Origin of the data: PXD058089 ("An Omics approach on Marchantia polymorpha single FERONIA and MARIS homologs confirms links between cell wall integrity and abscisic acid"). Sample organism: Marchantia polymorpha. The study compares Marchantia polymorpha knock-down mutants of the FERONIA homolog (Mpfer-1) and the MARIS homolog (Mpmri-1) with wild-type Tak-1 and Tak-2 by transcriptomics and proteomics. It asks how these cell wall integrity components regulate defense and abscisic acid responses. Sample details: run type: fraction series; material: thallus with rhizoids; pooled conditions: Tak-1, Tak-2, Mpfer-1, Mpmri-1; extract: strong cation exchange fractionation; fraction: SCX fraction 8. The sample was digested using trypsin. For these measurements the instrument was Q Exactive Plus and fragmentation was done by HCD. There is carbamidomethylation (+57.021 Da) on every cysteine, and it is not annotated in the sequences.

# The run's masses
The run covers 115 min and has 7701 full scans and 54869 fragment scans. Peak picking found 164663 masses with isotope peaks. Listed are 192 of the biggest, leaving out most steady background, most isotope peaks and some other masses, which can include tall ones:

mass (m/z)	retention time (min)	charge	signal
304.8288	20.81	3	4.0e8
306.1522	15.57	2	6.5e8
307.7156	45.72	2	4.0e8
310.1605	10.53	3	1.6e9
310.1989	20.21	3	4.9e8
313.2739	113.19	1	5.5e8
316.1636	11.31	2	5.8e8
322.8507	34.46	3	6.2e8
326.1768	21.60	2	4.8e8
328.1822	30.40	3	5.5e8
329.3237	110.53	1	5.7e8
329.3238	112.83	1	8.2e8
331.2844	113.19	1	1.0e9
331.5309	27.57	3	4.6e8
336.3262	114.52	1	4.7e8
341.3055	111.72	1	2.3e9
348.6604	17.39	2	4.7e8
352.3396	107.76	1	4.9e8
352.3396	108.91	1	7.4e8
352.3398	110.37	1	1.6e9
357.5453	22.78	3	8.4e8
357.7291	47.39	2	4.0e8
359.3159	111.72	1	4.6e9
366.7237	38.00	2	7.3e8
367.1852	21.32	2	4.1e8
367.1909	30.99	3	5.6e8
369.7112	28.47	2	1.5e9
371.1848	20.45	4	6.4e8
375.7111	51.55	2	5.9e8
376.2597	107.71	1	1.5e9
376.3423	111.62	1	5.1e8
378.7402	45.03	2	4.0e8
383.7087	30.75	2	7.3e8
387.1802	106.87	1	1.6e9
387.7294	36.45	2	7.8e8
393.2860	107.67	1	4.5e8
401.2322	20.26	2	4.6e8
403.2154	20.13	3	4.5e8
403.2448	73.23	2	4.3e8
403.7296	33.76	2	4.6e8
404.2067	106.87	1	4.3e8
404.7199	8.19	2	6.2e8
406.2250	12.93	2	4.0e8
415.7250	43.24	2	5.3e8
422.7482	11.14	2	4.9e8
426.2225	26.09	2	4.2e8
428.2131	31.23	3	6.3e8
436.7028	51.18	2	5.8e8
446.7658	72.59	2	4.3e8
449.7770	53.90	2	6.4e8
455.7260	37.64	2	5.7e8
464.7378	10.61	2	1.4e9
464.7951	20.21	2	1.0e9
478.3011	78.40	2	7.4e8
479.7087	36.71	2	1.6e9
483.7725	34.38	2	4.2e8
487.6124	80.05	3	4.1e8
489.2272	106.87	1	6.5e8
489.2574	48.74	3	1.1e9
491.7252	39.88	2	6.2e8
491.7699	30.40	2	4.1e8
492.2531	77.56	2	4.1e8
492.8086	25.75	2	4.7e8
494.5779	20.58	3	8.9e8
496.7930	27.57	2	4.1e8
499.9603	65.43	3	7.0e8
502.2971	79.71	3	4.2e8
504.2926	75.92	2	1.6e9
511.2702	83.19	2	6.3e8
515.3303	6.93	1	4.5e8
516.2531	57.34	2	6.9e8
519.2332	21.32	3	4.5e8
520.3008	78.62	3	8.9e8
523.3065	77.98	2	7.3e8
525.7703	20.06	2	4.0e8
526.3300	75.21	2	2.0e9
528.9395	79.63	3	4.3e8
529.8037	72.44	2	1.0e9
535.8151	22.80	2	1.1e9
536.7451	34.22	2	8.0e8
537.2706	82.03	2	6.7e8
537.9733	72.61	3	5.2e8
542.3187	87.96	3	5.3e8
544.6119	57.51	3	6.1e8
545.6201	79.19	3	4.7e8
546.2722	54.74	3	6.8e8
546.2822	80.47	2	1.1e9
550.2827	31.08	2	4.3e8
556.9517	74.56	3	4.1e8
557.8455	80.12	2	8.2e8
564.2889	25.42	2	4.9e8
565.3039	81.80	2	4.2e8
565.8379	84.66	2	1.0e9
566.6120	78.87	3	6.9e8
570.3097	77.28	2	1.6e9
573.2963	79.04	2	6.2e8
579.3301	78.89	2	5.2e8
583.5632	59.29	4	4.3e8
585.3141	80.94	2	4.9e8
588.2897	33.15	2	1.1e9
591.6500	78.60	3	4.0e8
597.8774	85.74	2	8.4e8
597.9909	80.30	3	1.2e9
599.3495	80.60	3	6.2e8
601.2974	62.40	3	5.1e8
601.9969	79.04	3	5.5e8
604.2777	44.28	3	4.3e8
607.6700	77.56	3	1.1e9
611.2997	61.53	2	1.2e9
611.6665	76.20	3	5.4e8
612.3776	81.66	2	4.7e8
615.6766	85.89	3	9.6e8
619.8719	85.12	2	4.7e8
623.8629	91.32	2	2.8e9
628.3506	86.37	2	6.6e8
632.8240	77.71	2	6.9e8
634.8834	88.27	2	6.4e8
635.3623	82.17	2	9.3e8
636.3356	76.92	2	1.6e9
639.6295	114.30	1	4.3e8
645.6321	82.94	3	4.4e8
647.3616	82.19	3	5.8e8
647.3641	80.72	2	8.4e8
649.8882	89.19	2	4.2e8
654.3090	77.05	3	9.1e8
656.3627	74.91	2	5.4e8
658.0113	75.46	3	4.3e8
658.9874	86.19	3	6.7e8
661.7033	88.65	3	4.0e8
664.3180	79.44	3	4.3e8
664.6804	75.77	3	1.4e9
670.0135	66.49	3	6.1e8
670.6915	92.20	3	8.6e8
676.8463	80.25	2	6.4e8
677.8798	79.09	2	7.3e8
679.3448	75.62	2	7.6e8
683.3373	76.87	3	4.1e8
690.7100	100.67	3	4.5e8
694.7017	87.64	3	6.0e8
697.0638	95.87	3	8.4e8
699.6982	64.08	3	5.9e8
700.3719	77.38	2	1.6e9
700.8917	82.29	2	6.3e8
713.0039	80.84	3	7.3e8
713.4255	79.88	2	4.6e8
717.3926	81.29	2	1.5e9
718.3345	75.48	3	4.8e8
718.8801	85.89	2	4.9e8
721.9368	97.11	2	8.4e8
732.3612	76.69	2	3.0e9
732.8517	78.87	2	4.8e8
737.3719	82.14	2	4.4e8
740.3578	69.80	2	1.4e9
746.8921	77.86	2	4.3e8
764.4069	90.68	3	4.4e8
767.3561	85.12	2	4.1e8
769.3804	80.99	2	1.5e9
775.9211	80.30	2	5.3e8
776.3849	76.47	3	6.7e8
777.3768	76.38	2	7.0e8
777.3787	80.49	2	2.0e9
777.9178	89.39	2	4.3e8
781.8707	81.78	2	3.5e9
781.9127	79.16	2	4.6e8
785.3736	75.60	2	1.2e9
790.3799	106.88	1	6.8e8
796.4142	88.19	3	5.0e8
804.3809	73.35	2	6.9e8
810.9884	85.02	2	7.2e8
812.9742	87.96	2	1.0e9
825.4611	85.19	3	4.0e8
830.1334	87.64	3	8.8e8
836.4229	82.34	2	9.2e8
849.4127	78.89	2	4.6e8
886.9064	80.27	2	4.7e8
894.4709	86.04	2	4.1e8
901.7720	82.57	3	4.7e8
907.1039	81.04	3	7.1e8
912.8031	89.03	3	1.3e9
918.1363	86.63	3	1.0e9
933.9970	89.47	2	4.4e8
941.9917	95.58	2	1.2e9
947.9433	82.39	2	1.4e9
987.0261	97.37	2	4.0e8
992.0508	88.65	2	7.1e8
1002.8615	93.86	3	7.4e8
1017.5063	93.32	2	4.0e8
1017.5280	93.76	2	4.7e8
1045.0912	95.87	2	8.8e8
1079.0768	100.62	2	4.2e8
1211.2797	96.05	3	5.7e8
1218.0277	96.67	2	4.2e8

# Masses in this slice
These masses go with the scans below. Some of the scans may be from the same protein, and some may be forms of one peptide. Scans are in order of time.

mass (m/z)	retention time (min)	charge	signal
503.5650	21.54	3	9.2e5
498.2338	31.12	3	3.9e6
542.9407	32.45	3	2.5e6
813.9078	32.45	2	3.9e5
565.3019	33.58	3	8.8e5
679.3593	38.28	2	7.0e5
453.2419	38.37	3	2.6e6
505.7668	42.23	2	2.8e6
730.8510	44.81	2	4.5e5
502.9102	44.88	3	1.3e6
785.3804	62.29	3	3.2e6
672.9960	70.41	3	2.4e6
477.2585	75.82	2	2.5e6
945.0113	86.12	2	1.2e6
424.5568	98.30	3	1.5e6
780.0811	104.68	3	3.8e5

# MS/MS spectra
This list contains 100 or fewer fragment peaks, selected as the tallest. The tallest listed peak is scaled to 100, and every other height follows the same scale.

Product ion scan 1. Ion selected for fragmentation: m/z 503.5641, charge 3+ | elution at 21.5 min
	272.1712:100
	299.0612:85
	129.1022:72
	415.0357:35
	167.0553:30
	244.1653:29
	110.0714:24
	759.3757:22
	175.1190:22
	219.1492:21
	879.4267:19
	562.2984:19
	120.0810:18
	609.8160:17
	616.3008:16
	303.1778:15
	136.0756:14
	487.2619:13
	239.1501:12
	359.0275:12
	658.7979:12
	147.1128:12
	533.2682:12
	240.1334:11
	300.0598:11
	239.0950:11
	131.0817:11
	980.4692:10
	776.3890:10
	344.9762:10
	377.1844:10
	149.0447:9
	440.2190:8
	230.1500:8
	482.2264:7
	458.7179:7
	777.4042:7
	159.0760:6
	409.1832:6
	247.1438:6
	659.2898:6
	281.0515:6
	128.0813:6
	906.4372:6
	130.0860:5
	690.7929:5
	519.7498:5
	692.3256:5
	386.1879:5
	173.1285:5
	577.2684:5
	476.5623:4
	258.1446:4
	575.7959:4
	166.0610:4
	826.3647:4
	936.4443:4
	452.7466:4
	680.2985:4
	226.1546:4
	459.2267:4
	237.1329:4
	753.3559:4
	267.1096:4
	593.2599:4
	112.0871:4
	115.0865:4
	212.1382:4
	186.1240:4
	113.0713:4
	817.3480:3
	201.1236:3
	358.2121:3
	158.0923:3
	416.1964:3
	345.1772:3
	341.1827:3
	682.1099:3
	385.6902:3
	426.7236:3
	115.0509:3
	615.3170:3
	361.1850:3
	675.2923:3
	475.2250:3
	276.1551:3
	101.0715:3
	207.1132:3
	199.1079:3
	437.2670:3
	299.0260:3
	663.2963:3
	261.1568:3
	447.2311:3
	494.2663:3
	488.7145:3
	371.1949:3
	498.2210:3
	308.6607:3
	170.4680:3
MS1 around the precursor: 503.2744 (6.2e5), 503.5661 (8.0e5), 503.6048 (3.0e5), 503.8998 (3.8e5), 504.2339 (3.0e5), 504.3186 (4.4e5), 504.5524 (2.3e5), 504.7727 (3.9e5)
Candidate: KYDADVHM[Oxidation]ATGER
Assignment confidence: 90%
From: Uncharacterized protein (AXG93_938s1040, A0A176VRJ9)
Ion assignments: 175.12: y(1) | 361.19: y(3) | 533.27: y(5) | 680.30: y(6) | 817.35: y(7) | 409.18: y(7)(2+) | 458.72: y(8)(2+) | 690.79: y(12)(2+) | 593.26: b(5) | 692.33: b(6) | 488.71: b(8)(2+) | 158.09: y(1)-NH3 | 616.30: y(6)-CH4SO | 377.18: y(7)-CH4SO(2+) | 658.80: y(12)-CH4SO(2+) | 675.29: b(6)-NH3 | 110.07: immonium H | 112.09: immonium R-NH3 | 136.08: immonium Y

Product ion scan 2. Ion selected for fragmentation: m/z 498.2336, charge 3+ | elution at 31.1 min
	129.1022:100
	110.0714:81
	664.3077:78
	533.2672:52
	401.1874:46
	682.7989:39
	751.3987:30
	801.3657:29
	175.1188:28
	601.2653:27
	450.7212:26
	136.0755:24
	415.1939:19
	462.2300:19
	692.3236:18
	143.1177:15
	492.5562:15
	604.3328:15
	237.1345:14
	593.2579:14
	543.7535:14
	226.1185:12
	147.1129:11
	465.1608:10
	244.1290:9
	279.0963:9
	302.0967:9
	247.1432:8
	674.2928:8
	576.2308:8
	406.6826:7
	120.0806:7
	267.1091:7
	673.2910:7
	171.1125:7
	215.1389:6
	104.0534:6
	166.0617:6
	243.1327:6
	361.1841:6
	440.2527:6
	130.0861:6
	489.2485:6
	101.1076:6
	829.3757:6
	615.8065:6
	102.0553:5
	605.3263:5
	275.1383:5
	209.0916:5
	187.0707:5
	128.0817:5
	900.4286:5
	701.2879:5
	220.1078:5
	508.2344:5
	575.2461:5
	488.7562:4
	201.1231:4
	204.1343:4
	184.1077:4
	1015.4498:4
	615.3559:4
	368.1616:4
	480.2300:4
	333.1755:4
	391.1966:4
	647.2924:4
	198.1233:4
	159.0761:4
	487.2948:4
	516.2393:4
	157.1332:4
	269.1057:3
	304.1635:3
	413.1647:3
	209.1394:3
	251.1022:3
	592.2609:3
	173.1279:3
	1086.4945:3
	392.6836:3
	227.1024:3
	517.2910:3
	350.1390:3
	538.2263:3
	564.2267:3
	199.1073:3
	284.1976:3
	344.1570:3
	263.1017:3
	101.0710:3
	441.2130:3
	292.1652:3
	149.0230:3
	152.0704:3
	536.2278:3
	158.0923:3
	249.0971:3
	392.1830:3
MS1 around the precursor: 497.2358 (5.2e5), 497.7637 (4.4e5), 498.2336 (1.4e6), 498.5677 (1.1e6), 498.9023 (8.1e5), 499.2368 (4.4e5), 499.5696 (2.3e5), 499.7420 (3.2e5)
Relative to scan 1, this peptide measures about 15.99 Da lighter. Recurring here: that scan's b(5), b(6), y(1), y(3) and y(5). Shifted by that mass, divided by the ion's charge: that scan's y(6) to 664.31, y(7) to 801.37, y(7)(2+) to 401.19, y(8)(2+) to 450.72, y(12)(2+) to 682.80.
Candidate: KYDADVHMATGER
Assignment confidence: 99%
From: Uncharacterized protein (AXG93_938s1040, A0A176VRJ9)
Ion assignments: 175.12: y(1) | 304.16: y(2) | 361.18: y(3) | 462.23: y(4) | 533.27: y(5) | 664.31: y(6) | 801.37: y(7) | 401.19: y(7)(2+) | 900.43: y(8) | 450.72: y(8)(2+) | 508.23: y(9)(2+) | 1086.49: y(10) | 543.75: y(10)(2+) | 601.27: y(11)(2+) | 682.80: y(12)(2+) | 292.17: b(2) | 593.26: b(5) | 692.32: b(6) | 829.38: b(7) | 415.19: b(7)(2+) | 516.24: b(9)(2+) | 158.09: y(1)-NH3 | 344.16: y(3)-NH3 | 392.18: y(7)-H2O(2+) | 592.26: y(11)-H2O(2+) | 275.14: b(2)-NH3 | 575.25: b(5)-H2O | 576.23: b(5)-NH3 | 406.68: b(7)-NH3(2+) | 101.11: a(1) | 492.56: precursor-NH3(3+) | 159.08: internal TG | 187.07: internal DA | 209.14: internal VH-CO | 237.13: internal VH | 251.10: internal YD-CO | 269.11: internal HM | 279.10: internal YD | 302.10: internal DAD | 465.16: internal YDAD | 102.06: immonium E | 104.05: immonium M | 110.07: immonium H | 136.08: immonium Y

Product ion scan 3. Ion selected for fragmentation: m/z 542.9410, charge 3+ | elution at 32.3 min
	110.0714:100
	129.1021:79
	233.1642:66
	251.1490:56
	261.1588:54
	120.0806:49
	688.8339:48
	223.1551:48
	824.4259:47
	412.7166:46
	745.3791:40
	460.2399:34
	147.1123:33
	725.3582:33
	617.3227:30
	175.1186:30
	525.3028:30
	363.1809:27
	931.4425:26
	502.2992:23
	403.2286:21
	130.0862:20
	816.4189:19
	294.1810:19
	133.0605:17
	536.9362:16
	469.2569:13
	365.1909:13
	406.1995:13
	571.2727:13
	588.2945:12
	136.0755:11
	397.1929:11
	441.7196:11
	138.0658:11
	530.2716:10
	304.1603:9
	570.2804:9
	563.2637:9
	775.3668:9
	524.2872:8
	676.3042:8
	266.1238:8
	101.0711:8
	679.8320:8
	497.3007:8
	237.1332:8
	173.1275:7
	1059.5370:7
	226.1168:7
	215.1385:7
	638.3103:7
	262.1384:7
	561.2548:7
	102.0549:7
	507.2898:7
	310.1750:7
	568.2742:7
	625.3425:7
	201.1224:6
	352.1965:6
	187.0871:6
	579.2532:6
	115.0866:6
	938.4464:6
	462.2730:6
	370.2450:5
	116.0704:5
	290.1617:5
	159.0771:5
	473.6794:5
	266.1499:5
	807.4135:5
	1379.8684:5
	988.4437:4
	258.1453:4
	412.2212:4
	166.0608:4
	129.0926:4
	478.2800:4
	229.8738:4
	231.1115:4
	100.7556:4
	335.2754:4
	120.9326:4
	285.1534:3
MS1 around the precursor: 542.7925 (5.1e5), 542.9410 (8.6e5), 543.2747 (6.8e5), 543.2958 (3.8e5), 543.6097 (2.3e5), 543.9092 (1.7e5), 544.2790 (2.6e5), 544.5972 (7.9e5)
Candidate: HLTSEKDAQDVVER
Assignment confidence: 99%
From: Uncharacterized protein (AXG93_938s1040, A0A176VRJ9)
Ion assignments: 175.12: y(1) | 304.16: y(2) | 403.23: y(3) | 502.30: y(4) | 617.32: y(5) | 745.38: y(6) | 816.42: y(7) | 931.44: y(8) | 1059.54: y(9) | 530.27: y(9)(2+) | 638.31: y(11)(2+) | 688.83: y(12)(2+) | 251.15: b(2) | 352.20: b(3) | 568.27: b(5) | 406.20: b(7)(2+) | 441.72: b(8)(2+) | 563.26: b(10)(2+) | 679.83: y(12)-H2O(2+) | 397.19: b(7)-H2O(2+) | 223.16: a(2) | 536.94: precursor-H2O(3+) | 101.07: immonium Q | 102.05: immonium E | 110.07: immonium H

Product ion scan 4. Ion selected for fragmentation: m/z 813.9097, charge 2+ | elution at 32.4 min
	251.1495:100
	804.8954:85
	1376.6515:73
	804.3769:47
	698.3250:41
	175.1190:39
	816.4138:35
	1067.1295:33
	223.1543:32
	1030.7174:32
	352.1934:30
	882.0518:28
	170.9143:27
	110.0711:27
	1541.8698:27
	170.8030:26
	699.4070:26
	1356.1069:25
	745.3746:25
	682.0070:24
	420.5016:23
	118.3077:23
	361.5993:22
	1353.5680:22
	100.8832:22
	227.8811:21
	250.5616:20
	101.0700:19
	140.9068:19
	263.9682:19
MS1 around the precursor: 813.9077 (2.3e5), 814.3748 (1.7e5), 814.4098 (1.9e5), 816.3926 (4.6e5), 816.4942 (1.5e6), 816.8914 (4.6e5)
The same neutral mass as scan 3, at another charge and at about the same time. Shared peaks include scan 3's b(2), b(3), y(1), y(6) and y(7).
Candidate: HLTSEKDAQDVVER
Assignment confidence: 90%
From: Uncharacterized protein (AXG93_938s1040, A0A176VRJ9)
Ion assignments: 175.12: y(1) | 745.37: y(6) | 816.41: y(7) | 1376.65: y(12) | 251.15: b(2) | 352.19: b(3) | 223.15: a(2) | 804.90: precursor-H2O(2+) | 101.07: immonium Q | 110.07: immonium H

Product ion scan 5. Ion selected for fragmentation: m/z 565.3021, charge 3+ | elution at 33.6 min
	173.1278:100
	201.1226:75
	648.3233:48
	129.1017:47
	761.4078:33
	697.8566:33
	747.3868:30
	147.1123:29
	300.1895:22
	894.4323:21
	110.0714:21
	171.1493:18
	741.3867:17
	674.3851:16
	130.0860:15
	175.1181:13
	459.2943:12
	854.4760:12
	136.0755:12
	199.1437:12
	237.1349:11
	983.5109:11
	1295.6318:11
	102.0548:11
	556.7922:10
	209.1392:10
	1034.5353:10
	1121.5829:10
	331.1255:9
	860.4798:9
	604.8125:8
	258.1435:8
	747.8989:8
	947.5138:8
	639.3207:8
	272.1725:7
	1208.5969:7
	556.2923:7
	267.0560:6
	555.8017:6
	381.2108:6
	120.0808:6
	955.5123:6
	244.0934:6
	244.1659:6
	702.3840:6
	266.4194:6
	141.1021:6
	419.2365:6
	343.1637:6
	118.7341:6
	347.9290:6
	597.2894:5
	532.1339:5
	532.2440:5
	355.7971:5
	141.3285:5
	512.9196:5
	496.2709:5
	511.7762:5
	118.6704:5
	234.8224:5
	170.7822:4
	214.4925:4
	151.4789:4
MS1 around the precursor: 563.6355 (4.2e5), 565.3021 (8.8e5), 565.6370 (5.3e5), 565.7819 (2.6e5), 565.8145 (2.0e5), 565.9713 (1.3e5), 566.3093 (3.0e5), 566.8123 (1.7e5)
Candidate: SLVVSSSSSVSGGTPSKK
Assignment confidence: 99%
From: Uncharacterized protein (AXG93_938s1040, A0A176VRJ9)
Ion assignments: 147.11: y(1) | 459.29: y(4) | 674.39: y(7) | 761.41: y(8) | 381.21: y(8)(2+) | 860.48: y(9) | 947.51: y(10) | 1034.54: y(11) | 1121.58: y(12) | 1208.60: y(13) | 604.81: y(13)(2+) | 1295.63: y(14) | 648.32: y(14)(2+) | 697.86: y(15)(2+) | 201.12: b(2) | 300.19: b(3) | 747.39: b(8) | 129.10: y(1)-H2O | 130.09: y(1)-NH3 | 639.32: y(14)-H2O(2+) | 173.13: a(2) | 171.15: internal VV-CO | 199.14: internal VV

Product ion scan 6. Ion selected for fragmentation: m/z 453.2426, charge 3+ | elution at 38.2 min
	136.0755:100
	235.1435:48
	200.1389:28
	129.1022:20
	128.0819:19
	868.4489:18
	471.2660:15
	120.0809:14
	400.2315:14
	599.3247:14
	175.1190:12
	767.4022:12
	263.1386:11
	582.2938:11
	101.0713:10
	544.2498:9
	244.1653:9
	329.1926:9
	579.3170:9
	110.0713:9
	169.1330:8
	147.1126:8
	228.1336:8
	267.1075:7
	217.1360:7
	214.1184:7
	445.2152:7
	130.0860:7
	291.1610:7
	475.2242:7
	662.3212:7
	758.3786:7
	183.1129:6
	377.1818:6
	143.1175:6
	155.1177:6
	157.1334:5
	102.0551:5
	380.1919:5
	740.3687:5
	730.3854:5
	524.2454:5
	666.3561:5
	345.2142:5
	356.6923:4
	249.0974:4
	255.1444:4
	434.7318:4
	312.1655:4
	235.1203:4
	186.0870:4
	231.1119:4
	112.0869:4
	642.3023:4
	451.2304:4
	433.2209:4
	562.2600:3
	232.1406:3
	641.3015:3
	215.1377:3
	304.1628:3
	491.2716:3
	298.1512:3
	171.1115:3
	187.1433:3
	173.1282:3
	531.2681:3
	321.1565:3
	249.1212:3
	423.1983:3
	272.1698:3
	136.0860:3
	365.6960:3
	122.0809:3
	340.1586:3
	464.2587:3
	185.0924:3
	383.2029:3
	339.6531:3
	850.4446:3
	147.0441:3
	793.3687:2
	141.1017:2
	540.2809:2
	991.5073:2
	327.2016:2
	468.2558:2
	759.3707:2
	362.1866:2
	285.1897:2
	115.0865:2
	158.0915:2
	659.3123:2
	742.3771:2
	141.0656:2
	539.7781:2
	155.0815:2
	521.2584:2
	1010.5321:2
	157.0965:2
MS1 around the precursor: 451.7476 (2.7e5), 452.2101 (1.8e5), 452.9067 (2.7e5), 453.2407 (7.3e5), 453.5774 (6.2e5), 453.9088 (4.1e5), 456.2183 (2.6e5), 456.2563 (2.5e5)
Candidate: YVNLTTSPHTPK
Assignment confidence: 99%
From: Protein arginine N-methyltransferase domain-containing protein (Mp_5g14740, A0AAF6BIF2)
Ion assignments: 147.11: y(1) | 244.17: y(2) | 345.21: y(3) | 666.36: y(6) | 767.40: y(7) | 868.45: y(8) | 434.73: y(8)(2+) | 491.27: y(9)(2+) | 263.14: b(2) | 377.18: b(3) | 129.10: y(1)-H2O | 130.09: y(1)-NH3 | 327.20: y(3)-H2O | 464.26: y(4)-H2O | 850.44: y(8)-H2O | 539.78: y(10)-NH3(2+) | 235.14: a(2) | 423.20: internal TSPH | 433.22: internal PHTP | 110.07: immonium H | 136.08: immonium Y | 540.28: y(10)-NH3(2+) M+1

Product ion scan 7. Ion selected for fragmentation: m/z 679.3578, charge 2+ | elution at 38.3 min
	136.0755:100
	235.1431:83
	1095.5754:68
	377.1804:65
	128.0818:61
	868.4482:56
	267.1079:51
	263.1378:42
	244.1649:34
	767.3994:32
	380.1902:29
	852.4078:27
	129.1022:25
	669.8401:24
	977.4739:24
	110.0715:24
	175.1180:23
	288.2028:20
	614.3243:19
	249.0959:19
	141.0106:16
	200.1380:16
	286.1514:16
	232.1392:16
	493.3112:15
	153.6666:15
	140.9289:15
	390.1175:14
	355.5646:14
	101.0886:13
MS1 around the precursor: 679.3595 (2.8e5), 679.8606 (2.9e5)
Same neutral mass as scan 6, at another charge and at about the same time. Recurring here: scan 6's b(2), b(3), y(2), y(7) and y(8).
Candidate: YVNLTTSPHTPK
Assignment confidence: 90%
From: Protein arginine N-methyltransferase domain-containing protein (Mp_5g14740, A0AAF6BIF2)
Ion assignments: 244.16: y(2) | 767.40: y(7) | 868.45: y(8) | 1095.58: y(10) | 263.14: b(2) | 377.18: b(3) | 129.10: y(1)-H2O | 235.14: a(2) | 110.07: immonium H | 136.08: immonium Y

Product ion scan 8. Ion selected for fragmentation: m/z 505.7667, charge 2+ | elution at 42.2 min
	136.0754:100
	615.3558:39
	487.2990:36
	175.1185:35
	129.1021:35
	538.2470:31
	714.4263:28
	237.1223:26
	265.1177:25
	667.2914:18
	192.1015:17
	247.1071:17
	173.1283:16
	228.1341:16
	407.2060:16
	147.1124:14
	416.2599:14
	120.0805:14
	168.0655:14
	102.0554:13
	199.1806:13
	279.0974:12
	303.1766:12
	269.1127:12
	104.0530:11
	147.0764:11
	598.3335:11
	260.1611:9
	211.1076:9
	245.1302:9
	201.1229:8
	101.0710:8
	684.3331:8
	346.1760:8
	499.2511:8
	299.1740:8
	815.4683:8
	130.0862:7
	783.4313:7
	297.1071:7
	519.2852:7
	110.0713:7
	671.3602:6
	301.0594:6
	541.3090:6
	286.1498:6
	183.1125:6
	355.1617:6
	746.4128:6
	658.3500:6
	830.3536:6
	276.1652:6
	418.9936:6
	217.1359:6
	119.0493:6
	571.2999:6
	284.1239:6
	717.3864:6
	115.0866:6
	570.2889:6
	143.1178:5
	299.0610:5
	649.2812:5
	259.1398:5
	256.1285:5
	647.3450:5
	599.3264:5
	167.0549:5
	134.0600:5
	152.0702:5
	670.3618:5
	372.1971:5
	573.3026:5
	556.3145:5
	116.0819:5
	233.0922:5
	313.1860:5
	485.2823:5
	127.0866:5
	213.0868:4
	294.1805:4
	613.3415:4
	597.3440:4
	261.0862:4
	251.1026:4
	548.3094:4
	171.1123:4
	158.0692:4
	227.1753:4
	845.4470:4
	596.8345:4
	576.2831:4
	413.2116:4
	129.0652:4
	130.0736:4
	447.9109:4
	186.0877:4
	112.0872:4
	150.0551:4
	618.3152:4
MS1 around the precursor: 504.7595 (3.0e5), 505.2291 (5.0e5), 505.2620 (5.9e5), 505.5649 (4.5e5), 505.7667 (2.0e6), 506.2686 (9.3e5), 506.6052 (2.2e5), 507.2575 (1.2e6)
Candidate: TYVKSEQR
Assignment confidence: 40%
From: Uncharacterized protein (Mp_1g21870, A0AAF6ASV6), if the peptide is right
Ion assignments: 175.12: y(1) | 303.18: y(2) | 647.35: y(5) | 746.41: y(6) | 265.12: b(2) | 286.15: y(2)-NH3 | 247.11: b(2)-H2O | 346.18: b(3)-H2O | 237.12: a(2) | 101.07: immonium Q | 102.06: immonium E | 112.09: immonium R-NH3 | 136.08: immonium Y

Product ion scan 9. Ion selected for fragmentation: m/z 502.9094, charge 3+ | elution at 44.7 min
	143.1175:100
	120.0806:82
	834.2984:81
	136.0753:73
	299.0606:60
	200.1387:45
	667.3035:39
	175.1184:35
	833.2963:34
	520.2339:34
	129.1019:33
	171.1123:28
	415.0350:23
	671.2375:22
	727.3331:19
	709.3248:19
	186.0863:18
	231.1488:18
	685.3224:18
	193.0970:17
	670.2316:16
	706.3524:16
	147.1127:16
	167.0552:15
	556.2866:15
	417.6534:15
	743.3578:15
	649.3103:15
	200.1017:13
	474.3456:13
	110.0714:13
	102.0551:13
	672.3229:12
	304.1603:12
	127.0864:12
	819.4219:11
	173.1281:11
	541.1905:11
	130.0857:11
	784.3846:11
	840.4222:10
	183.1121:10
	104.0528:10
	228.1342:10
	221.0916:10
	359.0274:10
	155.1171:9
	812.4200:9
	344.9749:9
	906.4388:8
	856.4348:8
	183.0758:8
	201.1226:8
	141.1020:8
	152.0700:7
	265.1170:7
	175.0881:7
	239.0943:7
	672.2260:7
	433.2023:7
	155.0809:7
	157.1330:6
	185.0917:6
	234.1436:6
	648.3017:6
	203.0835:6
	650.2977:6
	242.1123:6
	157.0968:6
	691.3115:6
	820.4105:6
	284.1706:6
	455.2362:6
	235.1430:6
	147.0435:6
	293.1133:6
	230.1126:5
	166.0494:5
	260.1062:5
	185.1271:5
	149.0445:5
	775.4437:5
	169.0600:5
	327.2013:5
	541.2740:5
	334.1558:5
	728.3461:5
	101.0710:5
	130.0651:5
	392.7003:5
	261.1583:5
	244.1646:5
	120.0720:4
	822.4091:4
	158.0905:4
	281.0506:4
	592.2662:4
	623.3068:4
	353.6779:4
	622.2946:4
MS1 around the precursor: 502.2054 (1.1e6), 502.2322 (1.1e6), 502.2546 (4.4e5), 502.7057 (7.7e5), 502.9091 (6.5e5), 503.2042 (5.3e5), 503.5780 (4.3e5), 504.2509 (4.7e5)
Candidate: EARPEGSIFSEER
Assignment confidence: 99%
From: Uncharacterized protein (AXG93_938s1040, A0A176VRJ9)
Ion assignments: 175.12: y(1) | 304.16: y(2) | 433.20: y(3) | 520.23: y(4) | 667.30: y(5) | 334.16: y(5)(2+) | 727.33: b(7) | 840.42: b(8) | 158.09: y(1)-NH3 | 183.08: b(2)-H2O | 622.29: b(6)-H2O | 709.32: b(7)-H2O | 822.41: b(8)-H2O | 102.06: a(1) | 812.42: a(8) | 120.08: immonium F

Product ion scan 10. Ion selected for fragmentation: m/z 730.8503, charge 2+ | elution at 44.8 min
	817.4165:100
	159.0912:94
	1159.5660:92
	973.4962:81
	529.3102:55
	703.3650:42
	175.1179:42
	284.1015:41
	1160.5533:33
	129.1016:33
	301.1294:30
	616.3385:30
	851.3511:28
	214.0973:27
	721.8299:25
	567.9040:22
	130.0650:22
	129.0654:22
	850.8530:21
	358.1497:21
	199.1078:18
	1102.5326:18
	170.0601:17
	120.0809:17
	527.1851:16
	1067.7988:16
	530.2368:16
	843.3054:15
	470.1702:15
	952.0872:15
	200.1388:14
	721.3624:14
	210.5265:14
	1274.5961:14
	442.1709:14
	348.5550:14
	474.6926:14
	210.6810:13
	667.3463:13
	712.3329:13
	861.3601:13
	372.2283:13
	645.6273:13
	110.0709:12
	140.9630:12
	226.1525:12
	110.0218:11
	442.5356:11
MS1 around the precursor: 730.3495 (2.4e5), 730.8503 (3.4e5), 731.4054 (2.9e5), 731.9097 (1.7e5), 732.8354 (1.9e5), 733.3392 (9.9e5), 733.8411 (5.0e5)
Candidate: WNGEGVNSSPASVR at M+1
Assignment confidence: 99%
From: Uncharacterized protein (AXG93_938s1040, A0A176VRJ9)
Ion assignments: 175.12: y(1) | 529.31: y(5) | 616.34: y(6) | 703.37: y(7) | 817.42: y(8) | 973.50: y(10) | 1102.53: y(11) | 1159.57: y(12) | 301.13: b(2) | 358.15: b(3) | 284.10: b(2)-NH3 | 470.17: b(4)-NH3 | 527.19: b(5)-NH3 | 721.83: precursor-NH3(2+) | 159.09: immonium W

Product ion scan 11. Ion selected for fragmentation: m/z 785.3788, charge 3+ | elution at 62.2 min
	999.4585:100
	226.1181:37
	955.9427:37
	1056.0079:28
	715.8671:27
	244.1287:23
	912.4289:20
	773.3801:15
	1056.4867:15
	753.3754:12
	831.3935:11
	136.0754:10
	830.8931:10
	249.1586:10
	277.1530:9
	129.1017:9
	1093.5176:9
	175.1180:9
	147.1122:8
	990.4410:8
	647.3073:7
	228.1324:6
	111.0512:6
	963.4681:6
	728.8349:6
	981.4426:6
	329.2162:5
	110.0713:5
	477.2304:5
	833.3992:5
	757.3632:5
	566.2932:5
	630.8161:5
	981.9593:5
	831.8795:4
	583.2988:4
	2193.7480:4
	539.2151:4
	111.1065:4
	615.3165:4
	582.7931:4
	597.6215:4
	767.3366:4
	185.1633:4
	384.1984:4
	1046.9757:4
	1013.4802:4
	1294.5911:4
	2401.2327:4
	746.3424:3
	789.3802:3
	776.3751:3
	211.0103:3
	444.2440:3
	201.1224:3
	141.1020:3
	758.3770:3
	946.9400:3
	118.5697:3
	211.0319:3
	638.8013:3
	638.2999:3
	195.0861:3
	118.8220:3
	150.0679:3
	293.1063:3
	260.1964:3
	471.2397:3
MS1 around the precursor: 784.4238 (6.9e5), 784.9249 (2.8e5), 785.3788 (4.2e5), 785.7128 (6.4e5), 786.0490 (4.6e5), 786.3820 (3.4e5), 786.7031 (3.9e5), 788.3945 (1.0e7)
Candidate: GSVISSYDDGIEVSRPTNQSSR
Assignment confidence: 99%
From: Uncharacterized protein (AXG93_938s1040, A0A176VRJ9)
Ion assignments: 175.12: y(1) | 789.38: y(7) | 566.29: y(10)(2+) | 630.82: y(11)(2+) | 715.87: y(13)(2+) | 773.38: y(14)(2+) | 830.89: y(15)(2+) | 912.43: y(16)(2+) | 955.94: y(17)(2+) | 999.46: y(18)(2+) | 1056.01: y(19)(2+) | 244.13: b(3) | 444.24: b(5) | 946.94: y(17)-H2O(2+) | 226.12: b(3)-H2O | 201.12: internal IS | 136.08: immonium Y | 831.39: y(15)(2+) M+1

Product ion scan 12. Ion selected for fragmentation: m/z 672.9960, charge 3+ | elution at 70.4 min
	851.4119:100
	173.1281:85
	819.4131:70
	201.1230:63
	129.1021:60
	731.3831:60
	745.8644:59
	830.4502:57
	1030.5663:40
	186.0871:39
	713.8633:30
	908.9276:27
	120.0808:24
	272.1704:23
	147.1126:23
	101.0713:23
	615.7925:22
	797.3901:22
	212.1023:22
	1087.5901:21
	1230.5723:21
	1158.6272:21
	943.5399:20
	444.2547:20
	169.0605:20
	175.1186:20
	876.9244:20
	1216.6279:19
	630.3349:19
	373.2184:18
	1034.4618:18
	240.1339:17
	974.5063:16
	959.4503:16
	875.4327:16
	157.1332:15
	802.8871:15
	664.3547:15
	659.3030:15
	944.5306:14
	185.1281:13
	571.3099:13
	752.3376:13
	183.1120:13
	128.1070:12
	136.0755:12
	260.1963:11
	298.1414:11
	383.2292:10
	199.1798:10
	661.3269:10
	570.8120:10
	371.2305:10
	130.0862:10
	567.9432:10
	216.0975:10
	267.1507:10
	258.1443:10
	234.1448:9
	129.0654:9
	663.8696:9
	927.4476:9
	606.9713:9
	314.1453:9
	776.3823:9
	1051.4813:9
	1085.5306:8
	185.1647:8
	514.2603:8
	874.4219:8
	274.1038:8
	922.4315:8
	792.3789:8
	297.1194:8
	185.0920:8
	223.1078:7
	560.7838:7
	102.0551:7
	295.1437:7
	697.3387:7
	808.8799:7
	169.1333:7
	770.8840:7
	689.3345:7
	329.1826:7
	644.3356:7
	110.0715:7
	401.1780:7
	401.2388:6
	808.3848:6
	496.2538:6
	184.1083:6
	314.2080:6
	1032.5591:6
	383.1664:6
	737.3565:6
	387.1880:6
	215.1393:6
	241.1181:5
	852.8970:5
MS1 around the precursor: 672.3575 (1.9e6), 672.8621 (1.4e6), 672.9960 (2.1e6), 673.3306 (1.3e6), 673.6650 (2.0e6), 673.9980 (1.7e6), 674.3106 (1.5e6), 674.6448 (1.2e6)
Candidate: SLISLGESPVCTESSHVSK
Assignment confidence: 90%
From: Uncharacterized protein (AXG93_938s1040, A0A176VRJ9)
Ion assignments: 147.11: y(1) | 234.14: y(2) | 644.34: y(6) | 387.19: y(7)(2+) | 874.42: y(8) | 1034.46: y(9) | 1230.57: y(11) | 615.79: y(11)(2+) | 659.30: y(12)(2+) | 752.34: y(14)(2+) | 808.88: y(15)(2+) | 908.93: y(17)(2+) | 201.12: b(2) | 314.21: b(3) | 401.24: b(4) | 129.10: y(1)-H2O | 130.09: y(1)-NH3 | 183.11: b(2)-H2O | 383.23: b(4)-H2O | 173.13: a(2) | 240.13: internal SLG-H2O | 258.14: internal SLG | 274.10: internal GES | 371.23: internal ISLG | 102.06: immonium E | 110.07: immonium H

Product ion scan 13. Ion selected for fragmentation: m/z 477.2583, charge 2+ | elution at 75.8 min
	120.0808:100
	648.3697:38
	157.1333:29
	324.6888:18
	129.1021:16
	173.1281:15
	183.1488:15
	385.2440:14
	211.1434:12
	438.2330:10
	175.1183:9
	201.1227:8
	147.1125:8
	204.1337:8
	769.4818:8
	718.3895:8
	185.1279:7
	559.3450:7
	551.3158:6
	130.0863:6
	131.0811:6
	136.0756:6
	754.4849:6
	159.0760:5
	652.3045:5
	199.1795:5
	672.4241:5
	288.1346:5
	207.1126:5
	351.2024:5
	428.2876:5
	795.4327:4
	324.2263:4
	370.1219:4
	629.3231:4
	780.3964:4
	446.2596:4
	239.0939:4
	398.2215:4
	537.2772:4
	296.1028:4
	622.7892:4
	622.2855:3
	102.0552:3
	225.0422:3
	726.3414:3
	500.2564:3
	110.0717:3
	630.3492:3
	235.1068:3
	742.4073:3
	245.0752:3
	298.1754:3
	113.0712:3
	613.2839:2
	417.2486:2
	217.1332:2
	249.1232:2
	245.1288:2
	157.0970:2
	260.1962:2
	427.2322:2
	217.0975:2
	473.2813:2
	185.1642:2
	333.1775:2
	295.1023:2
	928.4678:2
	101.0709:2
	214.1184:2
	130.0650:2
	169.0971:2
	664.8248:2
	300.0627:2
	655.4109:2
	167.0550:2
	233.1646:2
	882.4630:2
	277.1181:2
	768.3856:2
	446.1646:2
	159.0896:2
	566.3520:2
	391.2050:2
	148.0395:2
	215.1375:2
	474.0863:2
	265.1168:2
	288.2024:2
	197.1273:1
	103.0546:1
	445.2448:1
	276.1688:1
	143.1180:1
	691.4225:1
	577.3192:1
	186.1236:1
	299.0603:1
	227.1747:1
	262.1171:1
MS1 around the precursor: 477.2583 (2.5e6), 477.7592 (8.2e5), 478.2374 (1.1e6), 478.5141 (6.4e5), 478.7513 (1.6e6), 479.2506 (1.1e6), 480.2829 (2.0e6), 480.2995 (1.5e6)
Candidate: ASFPLSFGK
Assignment confidence: 99%
From: Uncharacterized protein (AXG93_2278s1010, A0A176WHE1)
Ion assignments: 147.11: y(1) | 204.13: y(2) | 351.20: y(3) | 438.23: y(4) | 551.32: y(5) | 648.37: y(6) | 324.69: y(6)(2+) | 795.43: y(7) | 398.22: y(7)(2+) | 882.46: y(8) | 159.08: b(2) | 129.10: y(1)-H2O | 130.09: y(1)-NH3 | 186.12: y(2)-H2O | 288.13: b(3)-H2O | 131.08: a(2) | 173.13: internal LS-CO | 183.15: internal PL-CO | 201.12: internal LS | 207.11: internal SF-CO | 211.14: internal PL | 217.10: internal SF-H2O | 217.13: internal FP-CO | 235.11: internal SF | 245.13: internal FP | 298.18: internal PLS | 445.24: internal SFPL | 120.08: immonium F

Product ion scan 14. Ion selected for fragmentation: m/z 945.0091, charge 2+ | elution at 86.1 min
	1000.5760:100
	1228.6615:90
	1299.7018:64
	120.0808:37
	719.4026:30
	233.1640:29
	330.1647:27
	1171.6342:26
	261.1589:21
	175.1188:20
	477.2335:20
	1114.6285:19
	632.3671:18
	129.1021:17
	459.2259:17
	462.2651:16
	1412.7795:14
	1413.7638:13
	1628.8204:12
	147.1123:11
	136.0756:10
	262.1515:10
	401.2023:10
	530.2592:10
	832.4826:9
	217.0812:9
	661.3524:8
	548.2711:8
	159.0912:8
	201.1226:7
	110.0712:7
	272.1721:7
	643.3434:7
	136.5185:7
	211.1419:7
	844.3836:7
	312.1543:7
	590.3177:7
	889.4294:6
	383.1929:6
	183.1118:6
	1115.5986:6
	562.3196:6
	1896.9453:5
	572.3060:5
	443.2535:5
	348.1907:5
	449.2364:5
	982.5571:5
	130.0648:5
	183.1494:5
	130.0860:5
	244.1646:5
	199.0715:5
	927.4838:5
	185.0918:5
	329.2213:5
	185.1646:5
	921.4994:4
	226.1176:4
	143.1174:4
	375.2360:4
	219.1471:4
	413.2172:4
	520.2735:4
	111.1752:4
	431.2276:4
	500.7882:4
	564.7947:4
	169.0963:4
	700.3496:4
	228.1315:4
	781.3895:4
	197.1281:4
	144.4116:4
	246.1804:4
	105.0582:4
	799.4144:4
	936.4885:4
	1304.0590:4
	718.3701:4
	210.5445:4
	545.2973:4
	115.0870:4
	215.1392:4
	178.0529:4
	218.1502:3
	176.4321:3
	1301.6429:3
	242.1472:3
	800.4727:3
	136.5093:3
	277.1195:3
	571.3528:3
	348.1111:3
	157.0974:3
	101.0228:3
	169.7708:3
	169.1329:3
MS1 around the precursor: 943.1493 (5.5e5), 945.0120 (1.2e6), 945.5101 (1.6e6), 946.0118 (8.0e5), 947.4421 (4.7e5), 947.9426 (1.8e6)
Candidate: FISELAGGNPALSGLSLSR
Assignment confidence: 99%
From: Nicastrin (AXG93_4142s1040, A0A176WLV2)
Ion assignments: 175.12: y(1) | 262.15: y(2) | 375.24: y(3) | 462.27: y(4) | 632.37: y(6) | 719.40: y(7) | 832.48: y(8) | 1000.58: y(10) | 500.79: y(10)(2+) | 1114.63: y(11) | 1171.63: y(12) | 1228.66: y(13) | 1299.70: y(14) | 1412.78: y(15) | 261.16: b(2) | 348.19: b(3) | 477.23: b(4) | 590.32: b(5) | 661.35: b(6) | 718.37: b(7) | 889.43: b(9) | 443.25: y(9)-H2O(2+) | 982.56: y(10)-H2O | 459.23: b(4)-H2O | 572.31: b(5)-H2O | 643.34: b(6)-H2O | 233.16: a(2) | 449.24: a(4) | 562.32: a(5) | 936.49: precursor-NH3(2+) | 169.10: internal PA | 183.11: internal IS-H2O | 199.07: internal SE-H2O | 201.12: internal IS | 217.08: internal SE | 242.15: internal LAG | 312.15: internal ISE-H2O | 330.16: internal ISE | 401.20: internal SELA | 120.08: immonium F

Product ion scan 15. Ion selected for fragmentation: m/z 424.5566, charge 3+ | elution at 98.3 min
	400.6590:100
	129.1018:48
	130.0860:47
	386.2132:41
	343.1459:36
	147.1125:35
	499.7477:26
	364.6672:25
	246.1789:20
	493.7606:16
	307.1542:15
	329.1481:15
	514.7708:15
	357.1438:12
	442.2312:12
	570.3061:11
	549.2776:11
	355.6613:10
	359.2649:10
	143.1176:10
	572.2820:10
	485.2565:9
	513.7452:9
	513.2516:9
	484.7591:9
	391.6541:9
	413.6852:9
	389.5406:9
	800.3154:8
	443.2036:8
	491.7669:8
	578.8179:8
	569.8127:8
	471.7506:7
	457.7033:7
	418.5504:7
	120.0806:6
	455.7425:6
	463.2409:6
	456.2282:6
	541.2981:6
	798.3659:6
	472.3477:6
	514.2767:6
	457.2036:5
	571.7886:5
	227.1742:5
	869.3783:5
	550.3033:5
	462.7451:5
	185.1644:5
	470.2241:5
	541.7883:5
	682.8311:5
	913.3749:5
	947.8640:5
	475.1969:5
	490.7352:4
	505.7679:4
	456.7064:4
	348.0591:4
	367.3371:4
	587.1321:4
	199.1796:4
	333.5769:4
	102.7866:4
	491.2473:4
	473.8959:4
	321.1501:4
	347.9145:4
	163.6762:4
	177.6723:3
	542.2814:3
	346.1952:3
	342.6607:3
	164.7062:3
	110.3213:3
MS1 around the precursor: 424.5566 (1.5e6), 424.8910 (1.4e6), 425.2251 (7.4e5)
Candidate: no confident match

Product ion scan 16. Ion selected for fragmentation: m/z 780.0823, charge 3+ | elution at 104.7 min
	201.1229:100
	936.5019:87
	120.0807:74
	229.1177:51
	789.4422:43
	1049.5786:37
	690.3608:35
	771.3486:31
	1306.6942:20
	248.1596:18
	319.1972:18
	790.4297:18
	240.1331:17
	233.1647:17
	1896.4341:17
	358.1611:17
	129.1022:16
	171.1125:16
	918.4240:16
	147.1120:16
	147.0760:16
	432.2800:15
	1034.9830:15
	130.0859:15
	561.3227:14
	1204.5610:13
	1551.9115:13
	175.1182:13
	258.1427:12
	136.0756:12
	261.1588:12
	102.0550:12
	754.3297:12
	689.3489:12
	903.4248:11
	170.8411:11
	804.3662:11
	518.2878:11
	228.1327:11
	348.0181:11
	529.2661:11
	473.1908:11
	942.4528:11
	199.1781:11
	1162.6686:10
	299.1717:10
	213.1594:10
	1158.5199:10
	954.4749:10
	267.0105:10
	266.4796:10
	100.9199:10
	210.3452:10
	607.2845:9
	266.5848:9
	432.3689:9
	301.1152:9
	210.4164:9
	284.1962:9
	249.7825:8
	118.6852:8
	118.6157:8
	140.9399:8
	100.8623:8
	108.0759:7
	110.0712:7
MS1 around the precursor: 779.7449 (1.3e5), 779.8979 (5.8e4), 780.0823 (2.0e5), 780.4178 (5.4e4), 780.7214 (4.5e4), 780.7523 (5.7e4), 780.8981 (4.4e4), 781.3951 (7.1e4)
Candidate: no reliable match

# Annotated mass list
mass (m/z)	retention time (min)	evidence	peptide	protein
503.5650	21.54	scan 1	KYDADVHM[Oxidation]ATGER	Uncharacterized protein (A0A176VRJ9)
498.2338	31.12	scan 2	KYDADVHMATGER	Uncharacterized protein (A0A176VRJ9)
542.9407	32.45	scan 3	HLTSEKDAQDVVER	Uncharacterized protein (A0A176VRJ9)
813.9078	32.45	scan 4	HLTSEKDAQDVVER	Uncharacterized protein (A0A176VRJ9)
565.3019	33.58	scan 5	SLVVSSSSSVSGGTPSKK	Uncharacterized protein (A0A176VRJ9)
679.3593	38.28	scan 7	YVNLTTSPHTPK	Protein arginine N-methyltransferase domain-containing protein (A0AAF6BIF2)
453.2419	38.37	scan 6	YVNLTTSPHTPK	Protein arginine N-methyltransferase domain-containing protein (A0AAF6BIF2)
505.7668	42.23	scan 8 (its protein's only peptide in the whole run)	TYVKSEQR (only a guess)	Uncharacterized protein (A0AAF6ASV6), if the peptide is right (rests on one peptide)
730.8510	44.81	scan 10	WNGEGVNSSPASVR at M+1	Uncharacterized protein (A0A176VRJ9)
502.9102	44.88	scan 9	EARPEGSIFSEER	Uncharacterized protein (A0A176VRJ9)
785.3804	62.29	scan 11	GSVISSYDDGIEVSRPTNQSSR	Uncharacterized protein (A0A176VRJ9)
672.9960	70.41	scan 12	SLISLGESPVCTESSHVSK	Uncharacterized protein (A0A176VRJ9)
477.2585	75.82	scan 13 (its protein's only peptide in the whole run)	ASFPLSFGK	Uncharacterized protein (A0A176WHE1) (rests on one peptide)
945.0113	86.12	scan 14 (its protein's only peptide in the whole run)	FISELAGGNPALSGLSLSR	Nicastrin (A0A176WLV2) (rests on one peptide)
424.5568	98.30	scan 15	unknown	-
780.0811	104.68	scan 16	unknown	-

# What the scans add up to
- Scans 1, 2, 3, 4, 5, 9, 10, 11 and 12: 7 peptides of Uncharacterized protein (AXG93_938s1040, A0A176VRJ9). These scans cover residues 382-403, 435-452, 712-724, 1104-1117, 1564-1576, 2730-2748 and 3044-3057 of its 3161 residues.